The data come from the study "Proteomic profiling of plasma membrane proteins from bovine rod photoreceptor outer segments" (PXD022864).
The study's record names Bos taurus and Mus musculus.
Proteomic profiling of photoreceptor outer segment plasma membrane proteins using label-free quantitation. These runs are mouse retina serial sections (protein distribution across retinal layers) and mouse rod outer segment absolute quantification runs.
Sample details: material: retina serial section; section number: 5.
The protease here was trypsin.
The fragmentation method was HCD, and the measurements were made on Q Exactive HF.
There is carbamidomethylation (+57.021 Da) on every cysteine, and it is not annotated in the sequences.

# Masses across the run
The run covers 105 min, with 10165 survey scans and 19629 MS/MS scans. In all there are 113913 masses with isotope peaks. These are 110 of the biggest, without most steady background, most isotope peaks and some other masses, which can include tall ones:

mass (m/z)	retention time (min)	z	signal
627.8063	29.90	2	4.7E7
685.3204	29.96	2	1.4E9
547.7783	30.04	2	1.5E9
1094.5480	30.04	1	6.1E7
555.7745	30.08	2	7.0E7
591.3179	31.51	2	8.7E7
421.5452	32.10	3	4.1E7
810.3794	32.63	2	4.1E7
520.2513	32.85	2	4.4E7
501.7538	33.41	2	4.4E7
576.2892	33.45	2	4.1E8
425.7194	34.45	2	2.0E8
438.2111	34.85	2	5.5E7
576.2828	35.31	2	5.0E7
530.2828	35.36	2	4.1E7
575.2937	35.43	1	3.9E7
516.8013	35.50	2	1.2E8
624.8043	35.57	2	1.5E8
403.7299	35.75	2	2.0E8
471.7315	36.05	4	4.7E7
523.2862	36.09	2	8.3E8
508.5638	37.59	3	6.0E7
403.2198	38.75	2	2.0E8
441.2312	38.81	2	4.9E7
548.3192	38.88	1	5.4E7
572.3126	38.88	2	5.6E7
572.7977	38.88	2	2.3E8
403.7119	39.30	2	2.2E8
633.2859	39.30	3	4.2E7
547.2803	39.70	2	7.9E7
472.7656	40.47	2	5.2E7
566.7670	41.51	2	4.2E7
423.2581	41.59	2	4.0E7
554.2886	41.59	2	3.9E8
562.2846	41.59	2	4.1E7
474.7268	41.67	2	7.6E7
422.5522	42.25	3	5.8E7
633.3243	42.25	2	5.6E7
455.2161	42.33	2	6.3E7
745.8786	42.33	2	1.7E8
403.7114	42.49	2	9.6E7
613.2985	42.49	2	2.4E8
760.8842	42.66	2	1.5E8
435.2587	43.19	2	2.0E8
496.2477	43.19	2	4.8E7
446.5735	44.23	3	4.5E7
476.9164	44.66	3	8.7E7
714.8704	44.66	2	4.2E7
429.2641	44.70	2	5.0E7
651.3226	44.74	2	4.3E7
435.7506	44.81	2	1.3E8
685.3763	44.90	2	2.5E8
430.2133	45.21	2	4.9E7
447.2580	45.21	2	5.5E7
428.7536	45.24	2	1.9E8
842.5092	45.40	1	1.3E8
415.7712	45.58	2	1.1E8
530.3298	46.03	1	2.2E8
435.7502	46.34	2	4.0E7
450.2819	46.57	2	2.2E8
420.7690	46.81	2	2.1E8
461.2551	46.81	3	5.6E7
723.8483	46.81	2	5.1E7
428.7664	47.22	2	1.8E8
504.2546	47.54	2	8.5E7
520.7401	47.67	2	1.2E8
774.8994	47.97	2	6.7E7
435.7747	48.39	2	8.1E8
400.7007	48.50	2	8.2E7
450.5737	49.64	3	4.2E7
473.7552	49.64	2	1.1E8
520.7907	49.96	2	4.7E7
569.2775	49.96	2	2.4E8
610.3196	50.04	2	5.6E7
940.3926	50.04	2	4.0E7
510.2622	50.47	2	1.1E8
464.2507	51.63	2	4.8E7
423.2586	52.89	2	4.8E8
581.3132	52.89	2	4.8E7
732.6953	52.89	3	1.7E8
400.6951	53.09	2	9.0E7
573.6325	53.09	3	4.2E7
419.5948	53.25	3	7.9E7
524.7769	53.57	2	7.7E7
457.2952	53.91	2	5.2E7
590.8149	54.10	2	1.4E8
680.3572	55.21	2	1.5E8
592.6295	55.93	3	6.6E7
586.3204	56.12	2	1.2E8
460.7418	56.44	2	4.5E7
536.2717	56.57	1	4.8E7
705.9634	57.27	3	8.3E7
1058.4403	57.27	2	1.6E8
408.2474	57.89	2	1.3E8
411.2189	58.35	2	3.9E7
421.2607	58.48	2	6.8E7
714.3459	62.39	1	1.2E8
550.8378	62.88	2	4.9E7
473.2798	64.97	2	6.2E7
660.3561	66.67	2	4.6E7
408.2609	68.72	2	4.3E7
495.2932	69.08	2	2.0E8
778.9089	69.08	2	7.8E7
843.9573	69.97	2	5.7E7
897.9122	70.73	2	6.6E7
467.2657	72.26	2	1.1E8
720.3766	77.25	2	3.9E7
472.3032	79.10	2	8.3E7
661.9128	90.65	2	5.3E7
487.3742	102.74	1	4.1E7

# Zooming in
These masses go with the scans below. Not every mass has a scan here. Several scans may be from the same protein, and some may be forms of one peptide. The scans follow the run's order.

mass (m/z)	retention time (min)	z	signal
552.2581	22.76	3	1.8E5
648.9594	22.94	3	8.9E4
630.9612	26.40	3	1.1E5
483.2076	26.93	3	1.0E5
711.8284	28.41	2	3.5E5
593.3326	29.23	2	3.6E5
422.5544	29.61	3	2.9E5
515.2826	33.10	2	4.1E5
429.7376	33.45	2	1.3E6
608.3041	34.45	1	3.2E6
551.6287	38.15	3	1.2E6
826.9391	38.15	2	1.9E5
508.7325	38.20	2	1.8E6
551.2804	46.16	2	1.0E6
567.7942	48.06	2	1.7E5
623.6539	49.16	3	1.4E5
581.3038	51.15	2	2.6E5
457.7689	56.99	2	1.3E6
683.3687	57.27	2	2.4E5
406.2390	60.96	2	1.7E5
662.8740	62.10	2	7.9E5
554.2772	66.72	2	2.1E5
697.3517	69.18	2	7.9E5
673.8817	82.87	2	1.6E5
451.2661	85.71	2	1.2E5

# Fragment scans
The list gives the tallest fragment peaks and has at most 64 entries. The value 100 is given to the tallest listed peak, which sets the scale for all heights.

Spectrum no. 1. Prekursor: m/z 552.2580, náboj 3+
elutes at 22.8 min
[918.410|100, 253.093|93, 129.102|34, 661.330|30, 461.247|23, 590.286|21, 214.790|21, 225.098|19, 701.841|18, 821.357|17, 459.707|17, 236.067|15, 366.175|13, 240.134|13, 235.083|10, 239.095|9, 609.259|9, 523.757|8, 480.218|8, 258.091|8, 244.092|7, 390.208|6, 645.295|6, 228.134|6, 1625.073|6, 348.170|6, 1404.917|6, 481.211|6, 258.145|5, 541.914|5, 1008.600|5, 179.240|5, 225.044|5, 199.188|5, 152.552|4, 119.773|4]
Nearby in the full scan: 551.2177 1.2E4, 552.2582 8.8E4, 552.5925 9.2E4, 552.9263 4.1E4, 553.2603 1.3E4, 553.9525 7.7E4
Proposed peptides:
  DHLNEKPCAEAGSAR (confidence 0.99)
Ions assigned: y_4 390.208; y_5 461.247; y_6 590.286; y_7 661.330; y_8 821.357; y_9 918.410; y_9++ 459.707; y_10++ 523.757; y_12++ 645.295; y_13++ 701.841; b_2 253.093; b_3 366.175; b_4 480.218; b_5 609.259; b_2-H2O 235.083; b_3-H2O 348.170; a_2 225.098; LN internal 228.134; EK-H2O internal 240.134; NE internal 244.092; PC internal 258.091; EK internal 258.145

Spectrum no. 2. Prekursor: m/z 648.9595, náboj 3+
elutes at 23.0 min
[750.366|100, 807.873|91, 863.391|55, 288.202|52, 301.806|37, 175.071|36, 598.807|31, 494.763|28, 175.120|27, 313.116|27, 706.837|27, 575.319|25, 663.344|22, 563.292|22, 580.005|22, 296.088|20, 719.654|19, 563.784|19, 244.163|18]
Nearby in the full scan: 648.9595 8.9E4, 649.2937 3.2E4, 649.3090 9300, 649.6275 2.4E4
Proposed peptides:
  DSQDSSEAHRQEASELR (confidence 0.99)
Ions assigned: y_1 175.120; y_2 288.202; y_5 575.319; y_8++ 494.763; y_9++ 563.292; y_10++ 598.807; y_11++ 663.344; y_12++ 706.837; y_13++ 750.366; y_14++ 807.873; y_15-NH3++ 863.391; b_3-H2O 313.116; a_2 175.071

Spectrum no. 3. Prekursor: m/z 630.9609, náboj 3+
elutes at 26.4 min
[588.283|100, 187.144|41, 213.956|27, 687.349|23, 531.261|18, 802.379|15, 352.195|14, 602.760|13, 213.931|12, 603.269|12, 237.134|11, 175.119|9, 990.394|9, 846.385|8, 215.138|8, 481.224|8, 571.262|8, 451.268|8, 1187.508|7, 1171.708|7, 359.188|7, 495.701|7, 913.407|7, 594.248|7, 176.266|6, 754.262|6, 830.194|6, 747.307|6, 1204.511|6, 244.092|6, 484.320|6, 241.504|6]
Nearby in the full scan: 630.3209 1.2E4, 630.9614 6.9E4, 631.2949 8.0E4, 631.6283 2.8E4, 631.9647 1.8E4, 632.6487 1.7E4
Proposed peptides:
  TLHVHEEDQDVGGNQGR (confidence 0.99)
Ions assigned: y_1 175.119; y_5 531.261; y_6 588.283; y_7 687.349; y_8 802.379; b_2 215.138; b_3 352.195; b_4 451.268; b_6++ 359.188; b_8++ 481.224; b_10 1204.511; b_10++ 602.760; y_6-NH3 571.262; y_9-NH3 913.407; b_10-NH3 1187.508; b_10-NH3++ 594.248; a_2 187.144; HV internal 237.134; DQ internal 244.092

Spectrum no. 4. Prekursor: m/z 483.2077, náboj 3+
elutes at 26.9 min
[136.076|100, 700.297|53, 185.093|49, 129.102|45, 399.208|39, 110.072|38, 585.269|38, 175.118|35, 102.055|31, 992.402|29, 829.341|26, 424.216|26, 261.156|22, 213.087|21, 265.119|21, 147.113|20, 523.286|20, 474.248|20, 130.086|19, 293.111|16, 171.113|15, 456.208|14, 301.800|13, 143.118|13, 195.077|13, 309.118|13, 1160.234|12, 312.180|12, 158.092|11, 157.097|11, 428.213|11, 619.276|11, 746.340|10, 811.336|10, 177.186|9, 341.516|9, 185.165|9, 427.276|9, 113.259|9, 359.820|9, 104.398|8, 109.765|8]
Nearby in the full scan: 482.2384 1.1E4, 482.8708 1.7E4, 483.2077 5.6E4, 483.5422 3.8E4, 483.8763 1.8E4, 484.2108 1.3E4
Proposed peptides:
  DPSGVYEDGESHR (confidence 0.99)
Ions assigned: y_1 175.118; y_2 312.180; y_3 399.208; y_5 585.269; y_6 700.297; y_7 829.341; y_8 992.402; b_2 213.087; b_5 456.208; b_6 619.276; y_1-NH3 158.092; y_7-H2O 811.336; b_2-H2O 195.077; a_2 185.093; a_5 428.213; GV-CO internal 129.102; GV internal 157.097; YE-CO internal 265.119; YE internal 293.111; imm. E 102.055; imm. H 110.072; imm. Y 136.076

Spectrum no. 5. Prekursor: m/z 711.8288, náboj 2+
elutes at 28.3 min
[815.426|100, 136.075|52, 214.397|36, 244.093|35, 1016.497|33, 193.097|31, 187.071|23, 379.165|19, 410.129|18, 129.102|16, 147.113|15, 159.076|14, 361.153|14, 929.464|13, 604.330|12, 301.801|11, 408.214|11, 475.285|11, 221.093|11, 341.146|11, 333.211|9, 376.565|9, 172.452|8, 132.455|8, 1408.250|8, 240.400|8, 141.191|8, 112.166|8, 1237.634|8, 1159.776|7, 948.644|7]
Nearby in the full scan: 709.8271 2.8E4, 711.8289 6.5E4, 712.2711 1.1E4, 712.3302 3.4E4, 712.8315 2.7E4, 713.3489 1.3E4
Proposed peptides:
  GEGYSNPNEGATVK (confidence 0.99)
Ions assigned: y_1 147.113; y_5 475.285; y_6 604.330; y_8 815.426; y_8++ 408.214; y_9 929.464; y_10 1016.497; b_2 187.071; b_3 244.093; y_1-H2O 129.102; a_2 159.076; GY-CO internal 193.097; GY internal 221.093; PNE internal 341.146; imm. Y 136.075

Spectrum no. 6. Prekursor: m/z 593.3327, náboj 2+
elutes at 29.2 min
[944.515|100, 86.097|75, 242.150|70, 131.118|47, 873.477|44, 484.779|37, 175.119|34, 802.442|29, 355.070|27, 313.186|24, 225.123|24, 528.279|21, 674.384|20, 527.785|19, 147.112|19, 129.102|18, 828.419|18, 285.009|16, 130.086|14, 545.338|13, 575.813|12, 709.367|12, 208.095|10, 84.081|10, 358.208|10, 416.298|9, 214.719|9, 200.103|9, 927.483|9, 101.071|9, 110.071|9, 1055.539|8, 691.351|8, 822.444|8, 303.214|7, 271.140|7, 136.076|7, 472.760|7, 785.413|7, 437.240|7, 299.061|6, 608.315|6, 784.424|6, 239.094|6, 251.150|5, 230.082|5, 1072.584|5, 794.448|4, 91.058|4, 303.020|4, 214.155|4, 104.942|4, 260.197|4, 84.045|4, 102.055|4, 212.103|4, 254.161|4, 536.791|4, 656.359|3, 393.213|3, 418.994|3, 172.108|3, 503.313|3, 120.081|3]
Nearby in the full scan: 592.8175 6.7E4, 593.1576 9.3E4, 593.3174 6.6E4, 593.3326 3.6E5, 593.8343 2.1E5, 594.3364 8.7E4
Proposed peptides:
  LQAAQEELKR (confidence 0.99)
Ions assigned: y_1 175.119; y_2 303.214; y_3 416.298; y_4 545.338; y_5 674.384; y_6 802.442; y_7 873.477; y_7++ 437.240; y_8 944.515; y_8++ 472.760; y_9 1072.584; y_9++ 536.791; b_2 242.150; b_3 313.186; y_6-H2O 784.424; y_6-NH3 785.413; y_6-NH3++ 393.213; y_8-NH3 927.483; y_9-NH3 1055.539; y_9-H2O++ 527.785; y_9-NH3++ 528.279; b_2-NH3 225.123; a_2 214.155; QA-CO internal 172.108; QA internal 200.103; QAA internal 271.140; imm. E-H2O 84.045; imm. K-NH3 84.081; imm. L/I 86.097; imm. Q 101.071; imm. E 102.055

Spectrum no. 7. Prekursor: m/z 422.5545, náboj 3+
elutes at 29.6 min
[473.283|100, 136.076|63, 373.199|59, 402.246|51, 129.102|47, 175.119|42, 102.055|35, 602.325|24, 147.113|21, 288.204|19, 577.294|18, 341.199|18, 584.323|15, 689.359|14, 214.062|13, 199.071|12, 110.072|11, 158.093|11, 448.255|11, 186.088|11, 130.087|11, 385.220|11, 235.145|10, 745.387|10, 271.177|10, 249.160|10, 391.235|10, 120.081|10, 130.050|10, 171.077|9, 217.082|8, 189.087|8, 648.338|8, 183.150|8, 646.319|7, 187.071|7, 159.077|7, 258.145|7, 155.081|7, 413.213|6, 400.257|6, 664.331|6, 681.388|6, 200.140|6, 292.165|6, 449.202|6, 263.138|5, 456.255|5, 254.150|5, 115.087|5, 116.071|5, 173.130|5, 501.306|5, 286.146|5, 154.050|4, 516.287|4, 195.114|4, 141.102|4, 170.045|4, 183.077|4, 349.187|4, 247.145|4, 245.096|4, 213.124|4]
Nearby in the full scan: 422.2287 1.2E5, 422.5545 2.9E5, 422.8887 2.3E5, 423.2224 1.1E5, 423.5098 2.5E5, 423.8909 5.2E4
Proposed peptides:
  KYVGESEANIR (confidence 0.99)
Ions assigned: y_1 175.119; y_2 288.204; y_3 402.246; y_4 473.283; y_5 602.325; y_6 689.359; b_2 292.165; b_3 391.235; b_4 448.255; b_5 577.294; b_6 664.331; y_1-NH3 158.093; y_2-NH3 271.177; y_3-NH3 385.220; y_4-NH3 456.255; b_6-H2O 646.319; GE-CO internal 159.077; AN internal 186.088; GE internal 187.071; ES-CO internal 189.087; ES-H2O internal 199.071; ES internal 217.082; YV-CO internal 235.145; YV internal 263.138; YVGE internal 449.202; imm. E 102.055; imm. Y 136.076

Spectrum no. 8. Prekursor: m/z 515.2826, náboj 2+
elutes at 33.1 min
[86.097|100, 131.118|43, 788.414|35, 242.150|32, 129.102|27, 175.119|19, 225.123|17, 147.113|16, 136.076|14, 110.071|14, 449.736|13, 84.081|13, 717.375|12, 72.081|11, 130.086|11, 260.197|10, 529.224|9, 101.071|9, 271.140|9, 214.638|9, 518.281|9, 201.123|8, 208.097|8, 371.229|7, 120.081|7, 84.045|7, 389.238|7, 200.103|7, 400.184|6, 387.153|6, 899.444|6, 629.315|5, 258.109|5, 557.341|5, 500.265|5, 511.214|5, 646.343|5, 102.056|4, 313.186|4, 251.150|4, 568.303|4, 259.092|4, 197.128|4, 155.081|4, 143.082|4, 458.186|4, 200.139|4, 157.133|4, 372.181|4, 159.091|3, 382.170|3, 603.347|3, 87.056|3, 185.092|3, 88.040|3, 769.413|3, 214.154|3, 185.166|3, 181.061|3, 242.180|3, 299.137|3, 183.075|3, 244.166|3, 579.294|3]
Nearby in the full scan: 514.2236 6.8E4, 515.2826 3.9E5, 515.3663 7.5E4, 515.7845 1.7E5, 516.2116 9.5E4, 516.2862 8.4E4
Relative to scan 6, the neutral mass is about 156.10 Da lighter. The peaks in common include scan 6's b_2 and b_3. Shifted by that mass: scan 6's y_2 to 147.113 (y_1 here), y_3 to 260.197 (y_2 here), y_4 to 389.238 (y_3 here), y_5 to 518.281 (y_4 here), y_6 to 646.343 (y_5 here).
Proposed peptides:
  LQAAQEELK (confidence 0.99)
Ions assigned: y_1 147.113; y_2 260.197; y_3 389.238; y_4 518.281; y_5 646.343; y_6 717.375; y_7 788.414; b_2 242.150; b_3 313.186; y_1-H2O 129.102; y_1-NH3 130.086; y_3-H2O 371.229; y_4-H2O 500.265; y_5-NH3 629.315; y_8-NH3 899.444; y_8-H2O++ 449.736; b_2-NH3 225.123; a_2 214.154; AA internal 143.082; QA internal 200.103; QE internal 258.109; EE internal 259.092; QAA internal 271.140; QEE internal 387.153; AAQE internal 400.184; AQEE internal 458.186; imm. E-H2O 84.045; imm. K-NH3 84.081; imm. L/I 86.097; imm. Q 101.071; imm. E 102.056

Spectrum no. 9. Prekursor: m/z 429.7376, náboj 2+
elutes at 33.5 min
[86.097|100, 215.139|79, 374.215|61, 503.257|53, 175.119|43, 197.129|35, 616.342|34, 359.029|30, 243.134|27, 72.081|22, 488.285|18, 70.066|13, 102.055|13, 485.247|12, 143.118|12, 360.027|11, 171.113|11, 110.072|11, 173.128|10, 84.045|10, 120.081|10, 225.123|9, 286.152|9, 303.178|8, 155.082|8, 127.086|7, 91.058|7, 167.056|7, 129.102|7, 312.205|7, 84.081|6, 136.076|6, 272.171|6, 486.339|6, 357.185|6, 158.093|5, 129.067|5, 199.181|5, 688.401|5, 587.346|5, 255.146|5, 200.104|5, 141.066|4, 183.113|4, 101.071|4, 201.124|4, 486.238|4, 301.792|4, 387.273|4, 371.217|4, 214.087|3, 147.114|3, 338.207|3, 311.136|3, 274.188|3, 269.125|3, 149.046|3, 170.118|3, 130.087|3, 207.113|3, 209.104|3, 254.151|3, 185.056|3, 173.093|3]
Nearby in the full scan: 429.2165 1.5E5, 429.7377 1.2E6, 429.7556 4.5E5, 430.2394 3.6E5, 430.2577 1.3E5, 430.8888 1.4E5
Proposed peptides:
  ELLEAQR (confidence 0.98)
Ions assigned: y_1 175.119; y_2 303.178; y_3 374.215; y_4 503.257; y_5 616.342; b_2 243.134; y_1-NH3 158.093; y_2-NH3 286.152; y_3-NH3 357.185; y_4-H2O 485.247; b_2-H2O 225.123; b_3-H2O 338.207; a_1 102.055; a_2 215.139; AQ internal 200.104; imm. E-H2O 84.045; imm. L/I 86.097; imm. Q 101.071

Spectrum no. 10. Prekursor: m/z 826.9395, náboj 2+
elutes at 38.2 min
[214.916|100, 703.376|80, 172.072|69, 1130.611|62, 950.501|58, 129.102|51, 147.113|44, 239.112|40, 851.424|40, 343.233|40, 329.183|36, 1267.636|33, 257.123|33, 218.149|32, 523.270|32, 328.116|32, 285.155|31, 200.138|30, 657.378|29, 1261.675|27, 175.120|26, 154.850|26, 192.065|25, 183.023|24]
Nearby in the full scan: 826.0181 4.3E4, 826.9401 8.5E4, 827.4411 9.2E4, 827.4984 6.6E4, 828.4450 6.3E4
Proposed peptides:
  GNLTHSLQVTQQQAK (confidence 0.99)
Ions assigned: y_1 147.113; y_2 218.149; y_6 703.376; y_10 1130.611; b_2 172.072; b_3 285.155; b_5 523.270; b_8 851.424; b_9 950.501; y_1-H2O 129.102; y_2-H2O 200.138; y_3-NH3 329.183; TH internal 239.112; QQ internal 257.123

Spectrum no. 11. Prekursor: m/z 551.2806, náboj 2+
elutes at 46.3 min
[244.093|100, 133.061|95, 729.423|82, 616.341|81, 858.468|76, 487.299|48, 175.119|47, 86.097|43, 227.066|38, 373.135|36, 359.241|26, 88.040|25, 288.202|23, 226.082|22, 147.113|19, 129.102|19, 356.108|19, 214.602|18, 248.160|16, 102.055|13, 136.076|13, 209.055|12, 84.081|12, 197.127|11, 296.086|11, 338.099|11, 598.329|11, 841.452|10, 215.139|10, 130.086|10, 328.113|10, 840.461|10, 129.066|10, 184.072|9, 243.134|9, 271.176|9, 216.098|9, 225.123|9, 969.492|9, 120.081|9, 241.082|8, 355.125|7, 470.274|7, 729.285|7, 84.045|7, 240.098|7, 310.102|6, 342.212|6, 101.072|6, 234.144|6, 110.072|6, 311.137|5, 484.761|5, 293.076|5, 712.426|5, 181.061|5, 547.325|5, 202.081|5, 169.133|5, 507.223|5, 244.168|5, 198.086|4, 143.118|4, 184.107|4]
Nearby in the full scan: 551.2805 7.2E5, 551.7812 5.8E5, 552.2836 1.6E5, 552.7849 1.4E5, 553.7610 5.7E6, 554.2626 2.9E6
Proposed peptides:
  DQELEQALR (confidence 0.99)
Ions assigned: y_1 175.119; y_2 288.202; y_3 359.241; y_4 487.299; y_5 616.341; y_6 729.423; y_7 858.468; b_2 244.093; b_3 373.135; y_2-NH3 271.176; y_3-NH3 342.212; y_4-NH3 470.274; y_5-H2O 598.329; y_7-H2O 840.461; y_8-NH3 969.492; y_8-H2O++ 484.761; b_2-H2O 226.082; b_2-NH3 227.066; b_3-H2O 355.125; b_3-NH3 356.108; a_1 88.040; a_2 216.098; EL-CO internal 215.139; EL-H2O internal 225.123; EL internal 243.134; imm. E-H2O 84.045; imm. L/I 86.097; imm. Q 101.072; imm. E 102.055

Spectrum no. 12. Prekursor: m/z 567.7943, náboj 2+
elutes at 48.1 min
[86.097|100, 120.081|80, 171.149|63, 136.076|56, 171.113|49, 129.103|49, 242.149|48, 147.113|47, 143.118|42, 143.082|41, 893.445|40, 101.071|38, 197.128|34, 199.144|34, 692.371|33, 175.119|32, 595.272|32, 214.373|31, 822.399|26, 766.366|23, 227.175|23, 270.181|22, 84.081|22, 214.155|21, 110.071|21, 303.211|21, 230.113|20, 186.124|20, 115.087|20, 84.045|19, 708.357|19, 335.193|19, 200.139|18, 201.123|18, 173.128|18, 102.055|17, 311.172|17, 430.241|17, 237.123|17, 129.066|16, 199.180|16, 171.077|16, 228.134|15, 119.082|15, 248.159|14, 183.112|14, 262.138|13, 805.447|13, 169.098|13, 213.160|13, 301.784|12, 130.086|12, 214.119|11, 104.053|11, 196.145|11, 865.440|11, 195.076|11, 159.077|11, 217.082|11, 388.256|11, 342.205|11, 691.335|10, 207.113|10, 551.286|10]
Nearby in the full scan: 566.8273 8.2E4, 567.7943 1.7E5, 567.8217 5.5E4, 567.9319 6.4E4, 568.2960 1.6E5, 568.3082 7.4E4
Proposed peptides:
  AAVANLMESTK (confidence 0.99)
Ions assigned: y_1 147.113; y_2 248.159; y_3 335.193; y_5 595.272; y_6 708.357; y_7 822.399; y_8 893.445; b_2 143.082; b_3 242.149; y_1-H2O 129.103; y_1-NH3 130.086; y_6-NH3 691.335; a_2 115.087; a_3 214.155; imm. E-H2O 84.045; imm. K-NH3 84.081; imm. L/I 86.097; imm. E 102.055; imm. M 104.053

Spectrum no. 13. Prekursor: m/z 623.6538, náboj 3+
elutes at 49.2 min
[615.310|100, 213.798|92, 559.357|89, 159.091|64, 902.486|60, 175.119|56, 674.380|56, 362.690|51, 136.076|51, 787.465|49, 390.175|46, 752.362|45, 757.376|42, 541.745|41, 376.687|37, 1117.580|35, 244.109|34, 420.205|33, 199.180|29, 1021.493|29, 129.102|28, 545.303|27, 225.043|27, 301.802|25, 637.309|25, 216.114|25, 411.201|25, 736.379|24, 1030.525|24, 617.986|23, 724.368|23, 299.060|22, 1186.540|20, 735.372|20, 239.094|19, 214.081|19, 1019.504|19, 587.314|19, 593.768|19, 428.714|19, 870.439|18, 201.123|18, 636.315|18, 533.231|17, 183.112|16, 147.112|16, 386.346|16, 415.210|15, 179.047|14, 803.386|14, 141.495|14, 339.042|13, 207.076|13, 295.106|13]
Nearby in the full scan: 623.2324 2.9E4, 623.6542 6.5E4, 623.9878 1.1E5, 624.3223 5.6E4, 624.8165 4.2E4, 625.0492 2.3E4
Proposed peptides:
  LRDTEHSQDLDSALLR (confidence 0.99)
Ions assigned: y_1 175.119; y_5 559.357; y_6 674.380; y_7 787.465; y_8 902.486; y_10 1117.580; b_5 615.310; b_6 752.362; b_6++ 376.687; b_7++ 420.205; b_9++ 541.745; b_7-H2O++ 411.201; b_9-NH3++ 533.231; a_5 587.314; a_6 724.368; precursor-NH3+++ 617.986

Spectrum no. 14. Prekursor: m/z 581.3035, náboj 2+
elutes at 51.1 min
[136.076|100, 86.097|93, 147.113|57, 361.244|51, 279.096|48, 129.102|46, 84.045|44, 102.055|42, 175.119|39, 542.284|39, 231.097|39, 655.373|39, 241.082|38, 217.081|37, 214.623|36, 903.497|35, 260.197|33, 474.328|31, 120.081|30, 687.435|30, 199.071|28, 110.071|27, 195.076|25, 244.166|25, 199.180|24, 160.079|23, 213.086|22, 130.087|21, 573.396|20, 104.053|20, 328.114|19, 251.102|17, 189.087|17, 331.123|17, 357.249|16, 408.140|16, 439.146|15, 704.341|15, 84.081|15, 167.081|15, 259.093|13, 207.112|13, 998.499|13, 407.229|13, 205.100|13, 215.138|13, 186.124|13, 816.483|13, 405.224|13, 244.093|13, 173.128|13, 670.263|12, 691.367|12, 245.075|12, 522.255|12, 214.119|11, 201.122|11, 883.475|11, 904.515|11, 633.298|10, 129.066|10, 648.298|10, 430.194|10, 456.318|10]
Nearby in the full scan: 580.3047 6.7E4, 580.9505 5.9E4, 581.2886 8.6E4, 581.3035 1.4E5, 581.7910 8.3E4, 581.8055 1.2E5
Proposed peptides:
  EESENVLTLK (confidence 0.99)
Ions assigned: y_1 147.113; y_2 260.197; y_3 361.244; y_4 474.328; y_5 573.396; y_6 687.435; y_7 816.483; b_2 259.093; y_1-H2O 129.102; y_1-NH3 130.087; y_4-H2O 456.318; b_2-H2O 241.082; b_3-H2O 328.114; b_6-H2O 670.263; a_1 102.055; a_2 231.097; SEN internal 331.123; SENV internal 430.194; imm. E-H2O 84.045; imm. K-NH3 84.081; imm. L/I 86.097

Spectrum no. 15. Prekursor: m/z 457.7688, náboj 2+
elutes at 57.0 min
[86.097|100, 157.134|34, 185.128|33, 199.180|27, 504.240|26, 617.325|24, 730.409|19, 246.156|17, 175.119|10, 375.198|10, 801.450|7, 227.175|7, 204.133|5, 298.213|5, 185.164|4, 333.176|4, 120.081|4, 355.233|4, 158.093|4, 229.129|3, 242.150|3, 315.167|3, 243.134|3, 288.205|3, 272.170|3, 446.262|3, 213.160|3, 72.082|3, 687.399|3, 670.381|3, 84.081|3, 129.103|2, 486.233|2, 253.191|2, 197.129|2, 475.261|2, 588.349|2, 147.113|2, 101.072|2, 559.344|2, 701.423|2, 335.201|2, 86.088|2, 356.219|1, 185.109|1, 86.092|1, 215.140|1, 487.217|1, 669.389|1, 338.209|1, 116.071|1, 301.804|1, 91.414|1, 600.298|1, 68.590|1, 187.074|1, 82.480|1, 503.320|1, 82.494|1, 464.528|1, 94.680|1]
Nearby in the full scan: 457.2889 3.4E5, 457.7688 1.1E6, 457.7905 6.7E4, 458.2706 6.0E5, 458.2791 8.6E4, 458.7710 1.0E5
Proposed peptides:
  IALLEEAR (confidence 0.50)
  LALLEEAR (confidence 0.50)
Ions assigned, taking the likeliest candidate: y_1 175.119; y_2 246.156; y_3 375.198; y_4 504.240; y_5 617.325; y_6 730.409; y_7 801.450; b_2 185.128; b_3 298.213; y_1-NH3 158.093; y_2-NH3 229.129; y_4-H2O 486.233; y_4-NH3 487.217; y_5-NH3 600.298; a_2 157.134; LL-CO internal 199.180; LE-CO internal 215.140; LL internal 227.175; LE internal 243.134; LLE-H2O internal 338.209; LLE internal 356.219; imm. L/I 86.097

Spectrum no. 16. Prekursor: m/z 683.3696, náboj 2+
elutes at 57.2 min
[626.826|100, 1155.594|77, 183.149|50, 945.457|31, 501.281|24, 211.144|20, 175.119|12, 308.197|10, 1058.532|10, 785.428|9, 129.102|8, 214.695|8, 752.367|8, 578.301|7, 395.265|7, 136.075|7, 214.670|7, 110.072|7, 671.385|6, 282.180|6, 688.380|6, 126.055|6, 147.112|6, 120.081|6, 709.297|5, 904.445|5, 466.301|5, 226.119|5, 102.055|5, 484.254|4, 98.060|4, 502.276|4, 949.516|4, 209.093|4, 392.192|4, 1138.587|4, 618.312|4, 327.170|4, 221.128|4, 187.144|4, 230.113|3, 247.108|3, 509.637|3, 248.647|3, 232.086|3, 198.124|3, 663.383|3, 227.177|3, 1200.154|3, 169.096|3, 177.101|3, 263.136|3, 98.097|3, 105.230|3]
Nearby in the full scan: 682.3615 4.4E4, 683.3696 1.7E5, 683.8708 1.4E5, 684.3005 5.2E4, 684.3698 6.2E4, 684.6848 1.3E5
Proposed peptides:
  LPPICNGLPTQR (confidence 0.99)
Ions assigned: y_1 175.119; y_4 501.281; y_6 671.385; y_7 785.428; y_8 945.457; y_9 1058.532; y_10 1155.594; y_10++ 578.301; y_11++ 626.826; b_2 211.144; b_3 308.197; y_4-NH3 484.254; y_11-NH3++ 618.312; a_2 183.149; TQ internal 230.113

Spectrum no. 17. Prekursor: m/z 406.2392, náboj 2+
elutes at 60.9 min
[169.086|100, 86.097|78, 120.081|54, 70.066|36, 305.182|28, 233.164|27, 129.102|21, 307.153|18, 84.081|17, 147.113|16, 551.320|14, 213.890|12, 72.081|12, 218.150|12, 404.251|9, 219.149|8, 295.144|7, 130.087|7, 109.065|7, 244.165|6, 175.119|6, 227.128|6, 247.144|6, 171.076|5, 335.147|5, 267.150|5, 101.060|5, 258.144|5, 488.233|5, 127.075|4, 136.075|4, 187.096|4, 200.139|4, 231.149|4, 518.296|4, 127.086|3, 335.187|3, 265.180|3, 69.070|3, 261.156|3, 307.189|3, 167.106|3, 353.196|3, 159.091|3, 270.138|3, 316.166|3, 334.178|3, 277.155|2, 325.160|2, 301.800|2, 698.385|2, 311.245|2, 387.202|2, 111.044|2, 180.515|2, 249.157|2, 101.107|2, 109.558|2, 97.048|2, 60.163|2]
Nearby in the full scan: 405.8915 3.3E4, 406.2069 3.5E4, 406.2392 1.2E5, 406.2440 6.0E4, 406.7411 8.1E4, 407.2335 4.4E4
Proposed peptides:
  IFFVSAK (confidence 0.99)
Ions assigned: y_1 147.113; y_2 218.150; y_3 305.182; y_4 404.251; y_5 551.320; y_6 698.385; b_2 261.156; y_1-H2O 129.102; y_1-NH3 130.087; y_2-H2O 200.139; a_2 233.164; FV-CO internal 219.149; FV internal 247.144; VSA internal 258.144; FF-CO internal 267.150; FF internal 295.144; FVS-H2O internal 316.166; FVS internal 334.178; imm. V 72.081; imm. K-NH3 84.081; imm. L/I 86.097; imm. K 101.107; imm. F 120.081

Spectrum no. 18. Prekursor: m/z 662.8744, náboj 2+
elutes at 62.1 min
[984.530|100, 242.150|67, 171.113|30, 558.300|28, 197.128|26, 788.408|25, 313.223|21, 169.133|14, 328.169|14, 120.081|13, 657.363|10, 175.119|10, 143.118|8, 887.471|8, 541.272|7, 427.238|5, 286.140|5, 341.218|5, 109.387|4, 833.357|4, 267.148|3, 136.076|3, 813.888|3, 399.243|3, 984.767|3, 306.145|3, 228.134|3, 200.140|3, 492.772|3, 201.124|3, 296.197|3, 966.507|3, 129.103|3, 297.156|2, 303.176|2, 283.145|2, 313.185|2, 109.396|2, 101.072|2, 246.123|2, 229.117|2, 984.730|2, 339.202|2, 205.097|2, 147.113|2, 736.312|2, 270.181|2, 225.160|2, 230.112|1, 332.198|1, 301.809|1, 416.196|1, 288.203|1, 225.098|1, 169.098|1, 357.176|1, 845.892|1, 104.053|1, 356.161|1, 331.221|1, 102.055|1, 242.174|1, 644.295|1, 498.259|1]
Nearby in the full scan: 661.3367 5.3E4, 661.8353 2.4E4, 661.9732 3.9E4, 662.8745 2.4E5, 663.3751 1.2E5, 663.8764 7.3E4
Proposed peptides:
  IGAVPVMVPAQSR (confidence 0.99)
Ions assigned: y_1 175.119; y_5 558.300; y_6 657.363; y_7 788.408; y_8 887.471; y_9 984.530; y_9++ 492.772; b_2 171.113; b_3 242.150; b_4 341.218; y_5-NH3 541.272; a_2 143.118; a_4 313.223; PA internal 169.098; VP-CO internal 169.133; VP internal 197.128; GAV internal 228.134; VPV internal 296.197; PAQ internal 297.156; PVM internal 328.169; VPVM internal 427.238; imm. Q 101.072; imm. M 104.053

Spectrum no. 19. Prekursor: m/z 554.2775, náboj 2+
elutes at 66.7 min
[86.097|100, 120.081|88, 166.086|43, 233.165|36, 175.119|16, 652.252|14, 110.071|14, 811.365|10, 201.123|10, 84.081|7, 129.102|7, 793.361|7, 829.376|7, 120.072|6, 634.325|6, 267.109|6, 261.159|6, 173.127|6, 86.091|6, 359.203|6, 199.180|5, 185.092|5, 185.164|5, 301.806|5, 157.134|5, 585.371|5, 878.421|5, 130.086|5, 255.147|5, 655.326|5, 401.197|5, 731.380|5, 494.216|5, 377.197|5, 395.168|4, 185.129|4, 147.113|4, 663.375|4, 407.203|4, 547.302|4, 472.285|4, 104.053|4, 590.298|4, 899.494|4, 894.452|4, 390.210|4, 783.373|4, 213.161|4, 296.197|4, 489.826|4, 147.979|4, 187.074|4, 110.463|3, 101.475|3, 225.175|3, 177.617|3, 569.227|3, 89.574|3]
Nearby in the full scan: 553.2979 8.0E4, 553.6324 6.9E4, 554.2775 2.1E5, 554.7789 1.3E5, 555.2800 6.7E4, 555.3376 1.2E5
Proposed peptides: not identified

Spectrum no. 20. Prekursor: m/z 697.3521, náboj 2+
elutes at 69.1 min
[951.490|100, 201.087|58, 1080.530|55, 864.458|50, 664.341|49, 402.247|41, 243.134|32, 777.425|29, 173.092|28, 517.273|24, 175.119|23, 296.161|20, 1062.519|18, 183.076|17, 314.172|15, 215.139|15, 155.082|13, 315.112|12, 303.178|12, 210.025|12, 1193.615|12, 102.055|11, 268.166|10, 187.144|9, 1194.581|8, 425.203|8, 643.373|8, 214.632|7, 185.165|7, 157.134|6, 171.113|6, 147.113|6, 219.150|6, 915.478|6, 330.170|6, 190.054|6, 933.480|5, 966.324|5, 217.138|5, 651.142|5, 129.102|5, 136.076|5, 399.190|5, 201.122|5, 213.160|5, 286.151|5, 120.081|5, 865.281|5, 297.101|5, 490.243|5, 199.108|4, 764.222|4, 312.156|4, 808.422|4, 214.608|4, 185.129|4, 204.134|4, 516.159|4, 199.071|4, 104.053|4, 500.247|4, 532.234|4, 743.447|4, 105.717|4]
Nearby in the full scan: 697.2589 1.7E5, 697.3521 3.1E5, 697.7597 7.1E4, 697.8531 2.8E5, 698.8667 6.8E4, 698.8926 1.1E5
Proposed peptides:
  EALESSLFDVQR (confidence 0.99)
Ions assigned: y_1 175.119; y_2 303.178; y_3 402.247; y_4 517.273; y_5 664.341; y_6 777.425; y_7 864.458; y_8 951.490; y_9 1080.530; y_10 1193.615; b_2 201.087; b_3 314.172; y_2-NH3 286.151; y_4-NH3 500.247; y_8-H2O 933.480; y_9-H2O 1062.519; b_2-H2O 183.076; b_3-H2O 296.161; b_4-H2O 425.203; a_1 102.055; a_2 173.092; AL-CO internal 157.134; AL internal 185.129; SL internal 201.122; LE-CO internal 215.139; LE internal 243.134; imm. F 120.081

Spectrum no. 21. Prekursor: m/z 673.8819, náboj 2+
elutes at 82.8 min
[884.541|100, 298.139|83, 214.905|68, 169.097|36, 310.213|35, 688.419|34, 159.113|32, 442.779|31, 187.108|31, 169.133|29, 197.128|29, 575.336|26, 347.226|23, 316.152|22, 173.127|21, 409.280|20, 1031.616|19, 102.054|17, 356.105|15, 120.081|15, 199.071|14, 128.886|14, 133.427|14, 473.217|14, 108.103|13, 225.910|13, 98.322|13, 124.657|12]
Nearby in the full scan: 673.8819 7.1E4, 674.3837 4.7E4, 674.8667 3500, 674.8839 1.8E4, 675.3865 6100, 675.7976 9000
Proposed peptides:
  VSEFPVIVESLK (confidence 0.99)
Ions assigned: y_3 347.226; y_5 575.336; y_6 688.419; y_8 884.541; y_8++ 442.779; y_9 1031.616; b_2 187.108; b_3 316.152; b_2-H2O 169.097; b_3-H2O 298.139; a_2 159.113; PV-CO internal 169.133; PV internal 197.128; PVI internal 310.213; PVIV internal 409.280; imm. E 102.054; imm. F 120.081

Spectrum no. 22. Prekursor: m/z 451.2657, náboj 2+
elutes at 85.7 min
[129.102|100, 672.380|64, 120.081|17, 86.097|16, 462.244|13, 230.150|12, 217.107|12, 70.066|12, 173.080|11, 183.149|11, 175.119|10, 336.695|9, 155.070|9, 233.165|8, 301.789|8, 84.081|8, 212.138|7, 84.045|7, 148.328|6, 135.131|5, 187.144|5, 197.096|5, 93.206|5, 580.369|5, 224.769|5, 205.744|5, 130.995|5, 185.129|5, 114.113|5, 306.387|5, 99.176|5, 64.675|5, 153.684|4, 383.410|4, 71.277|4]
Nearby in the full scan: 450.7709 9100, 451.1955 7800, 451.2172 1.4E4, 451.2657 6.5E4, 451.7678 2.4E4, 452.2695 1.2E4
Proposed peptides: no peptide assigned

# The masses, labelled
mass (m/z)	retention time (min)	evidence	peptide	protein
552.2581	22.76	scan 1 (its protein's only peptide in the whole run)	DHLNEKPCAEAGSAR	Tmem41b (rests on one peptide)
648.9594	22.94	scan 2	DSQDSSEAHRQEASELR	Crocc
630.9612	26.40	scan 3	TLHVHEEDQDVGGNQGR	Abcb6
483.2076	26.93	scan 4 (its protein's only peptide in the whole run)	DPSGVYEDGESHR	Lrit2 (rests on one peptide)
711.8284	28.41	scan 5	GEGYSNPNEGATVK	Fkbp5
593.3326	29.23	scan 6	LQAAQEELKR	Crocc
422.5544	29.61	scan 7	KYVGESEANIR	Nsf
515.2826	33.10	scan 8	LQAAQEELK	Crocc
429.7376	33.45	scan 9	ELLEAQR	Crocc
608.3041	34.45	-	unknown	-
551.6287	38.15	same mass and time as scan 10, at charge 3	GNLTHSLQVTQQQAK	Crocc
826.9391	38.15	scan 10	GNLTHSLQVTQQQAK	Crocc
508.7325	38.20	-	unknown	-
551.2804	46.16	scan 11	DQELEQALR	Crocc
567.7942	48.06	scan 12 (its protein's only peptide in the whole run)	AAVANLMESTK	Rp1 (rests on one peptide)
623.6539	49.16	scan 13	LRDTEHSQDLDSALLR	Crocc
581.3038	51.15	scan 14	EESENVLTLK	Ppp3cc
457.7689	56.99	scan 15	IALLEEAR (I or L uncertain)	Crocc (or a close relative)
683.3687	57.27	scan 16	LPPICNGLPTQR	Tmx2
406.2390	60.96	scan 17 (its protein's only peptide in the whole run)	IFFVSAK	Mfn2 (or a close relative) (rests on one peptide)
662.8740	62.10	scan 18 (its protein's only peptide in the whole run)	IGAVPVMVPAQSR	Igsf11 (rests on one peptide)
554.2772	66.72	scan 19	unknown	-
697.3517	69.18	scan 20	EALESSLFDVQR	Crocc
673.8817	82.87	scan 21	VSEFPVIVESLK	Ric8b
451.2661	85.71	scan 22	unknown	-

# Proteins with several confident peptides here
- Scans 2, 6, 8, 9, 10, 11, 13, 15 and 20: 9 peptides of Rootletin (Crocc, Q8CJ40). These scans cover residues 208-223, 607-621, 630-639, 848-856, 908-919, 1177-1183, 1187-1203 and 1248-1255 of its 2009 residues. 1 of the peptides could also come from a close relative.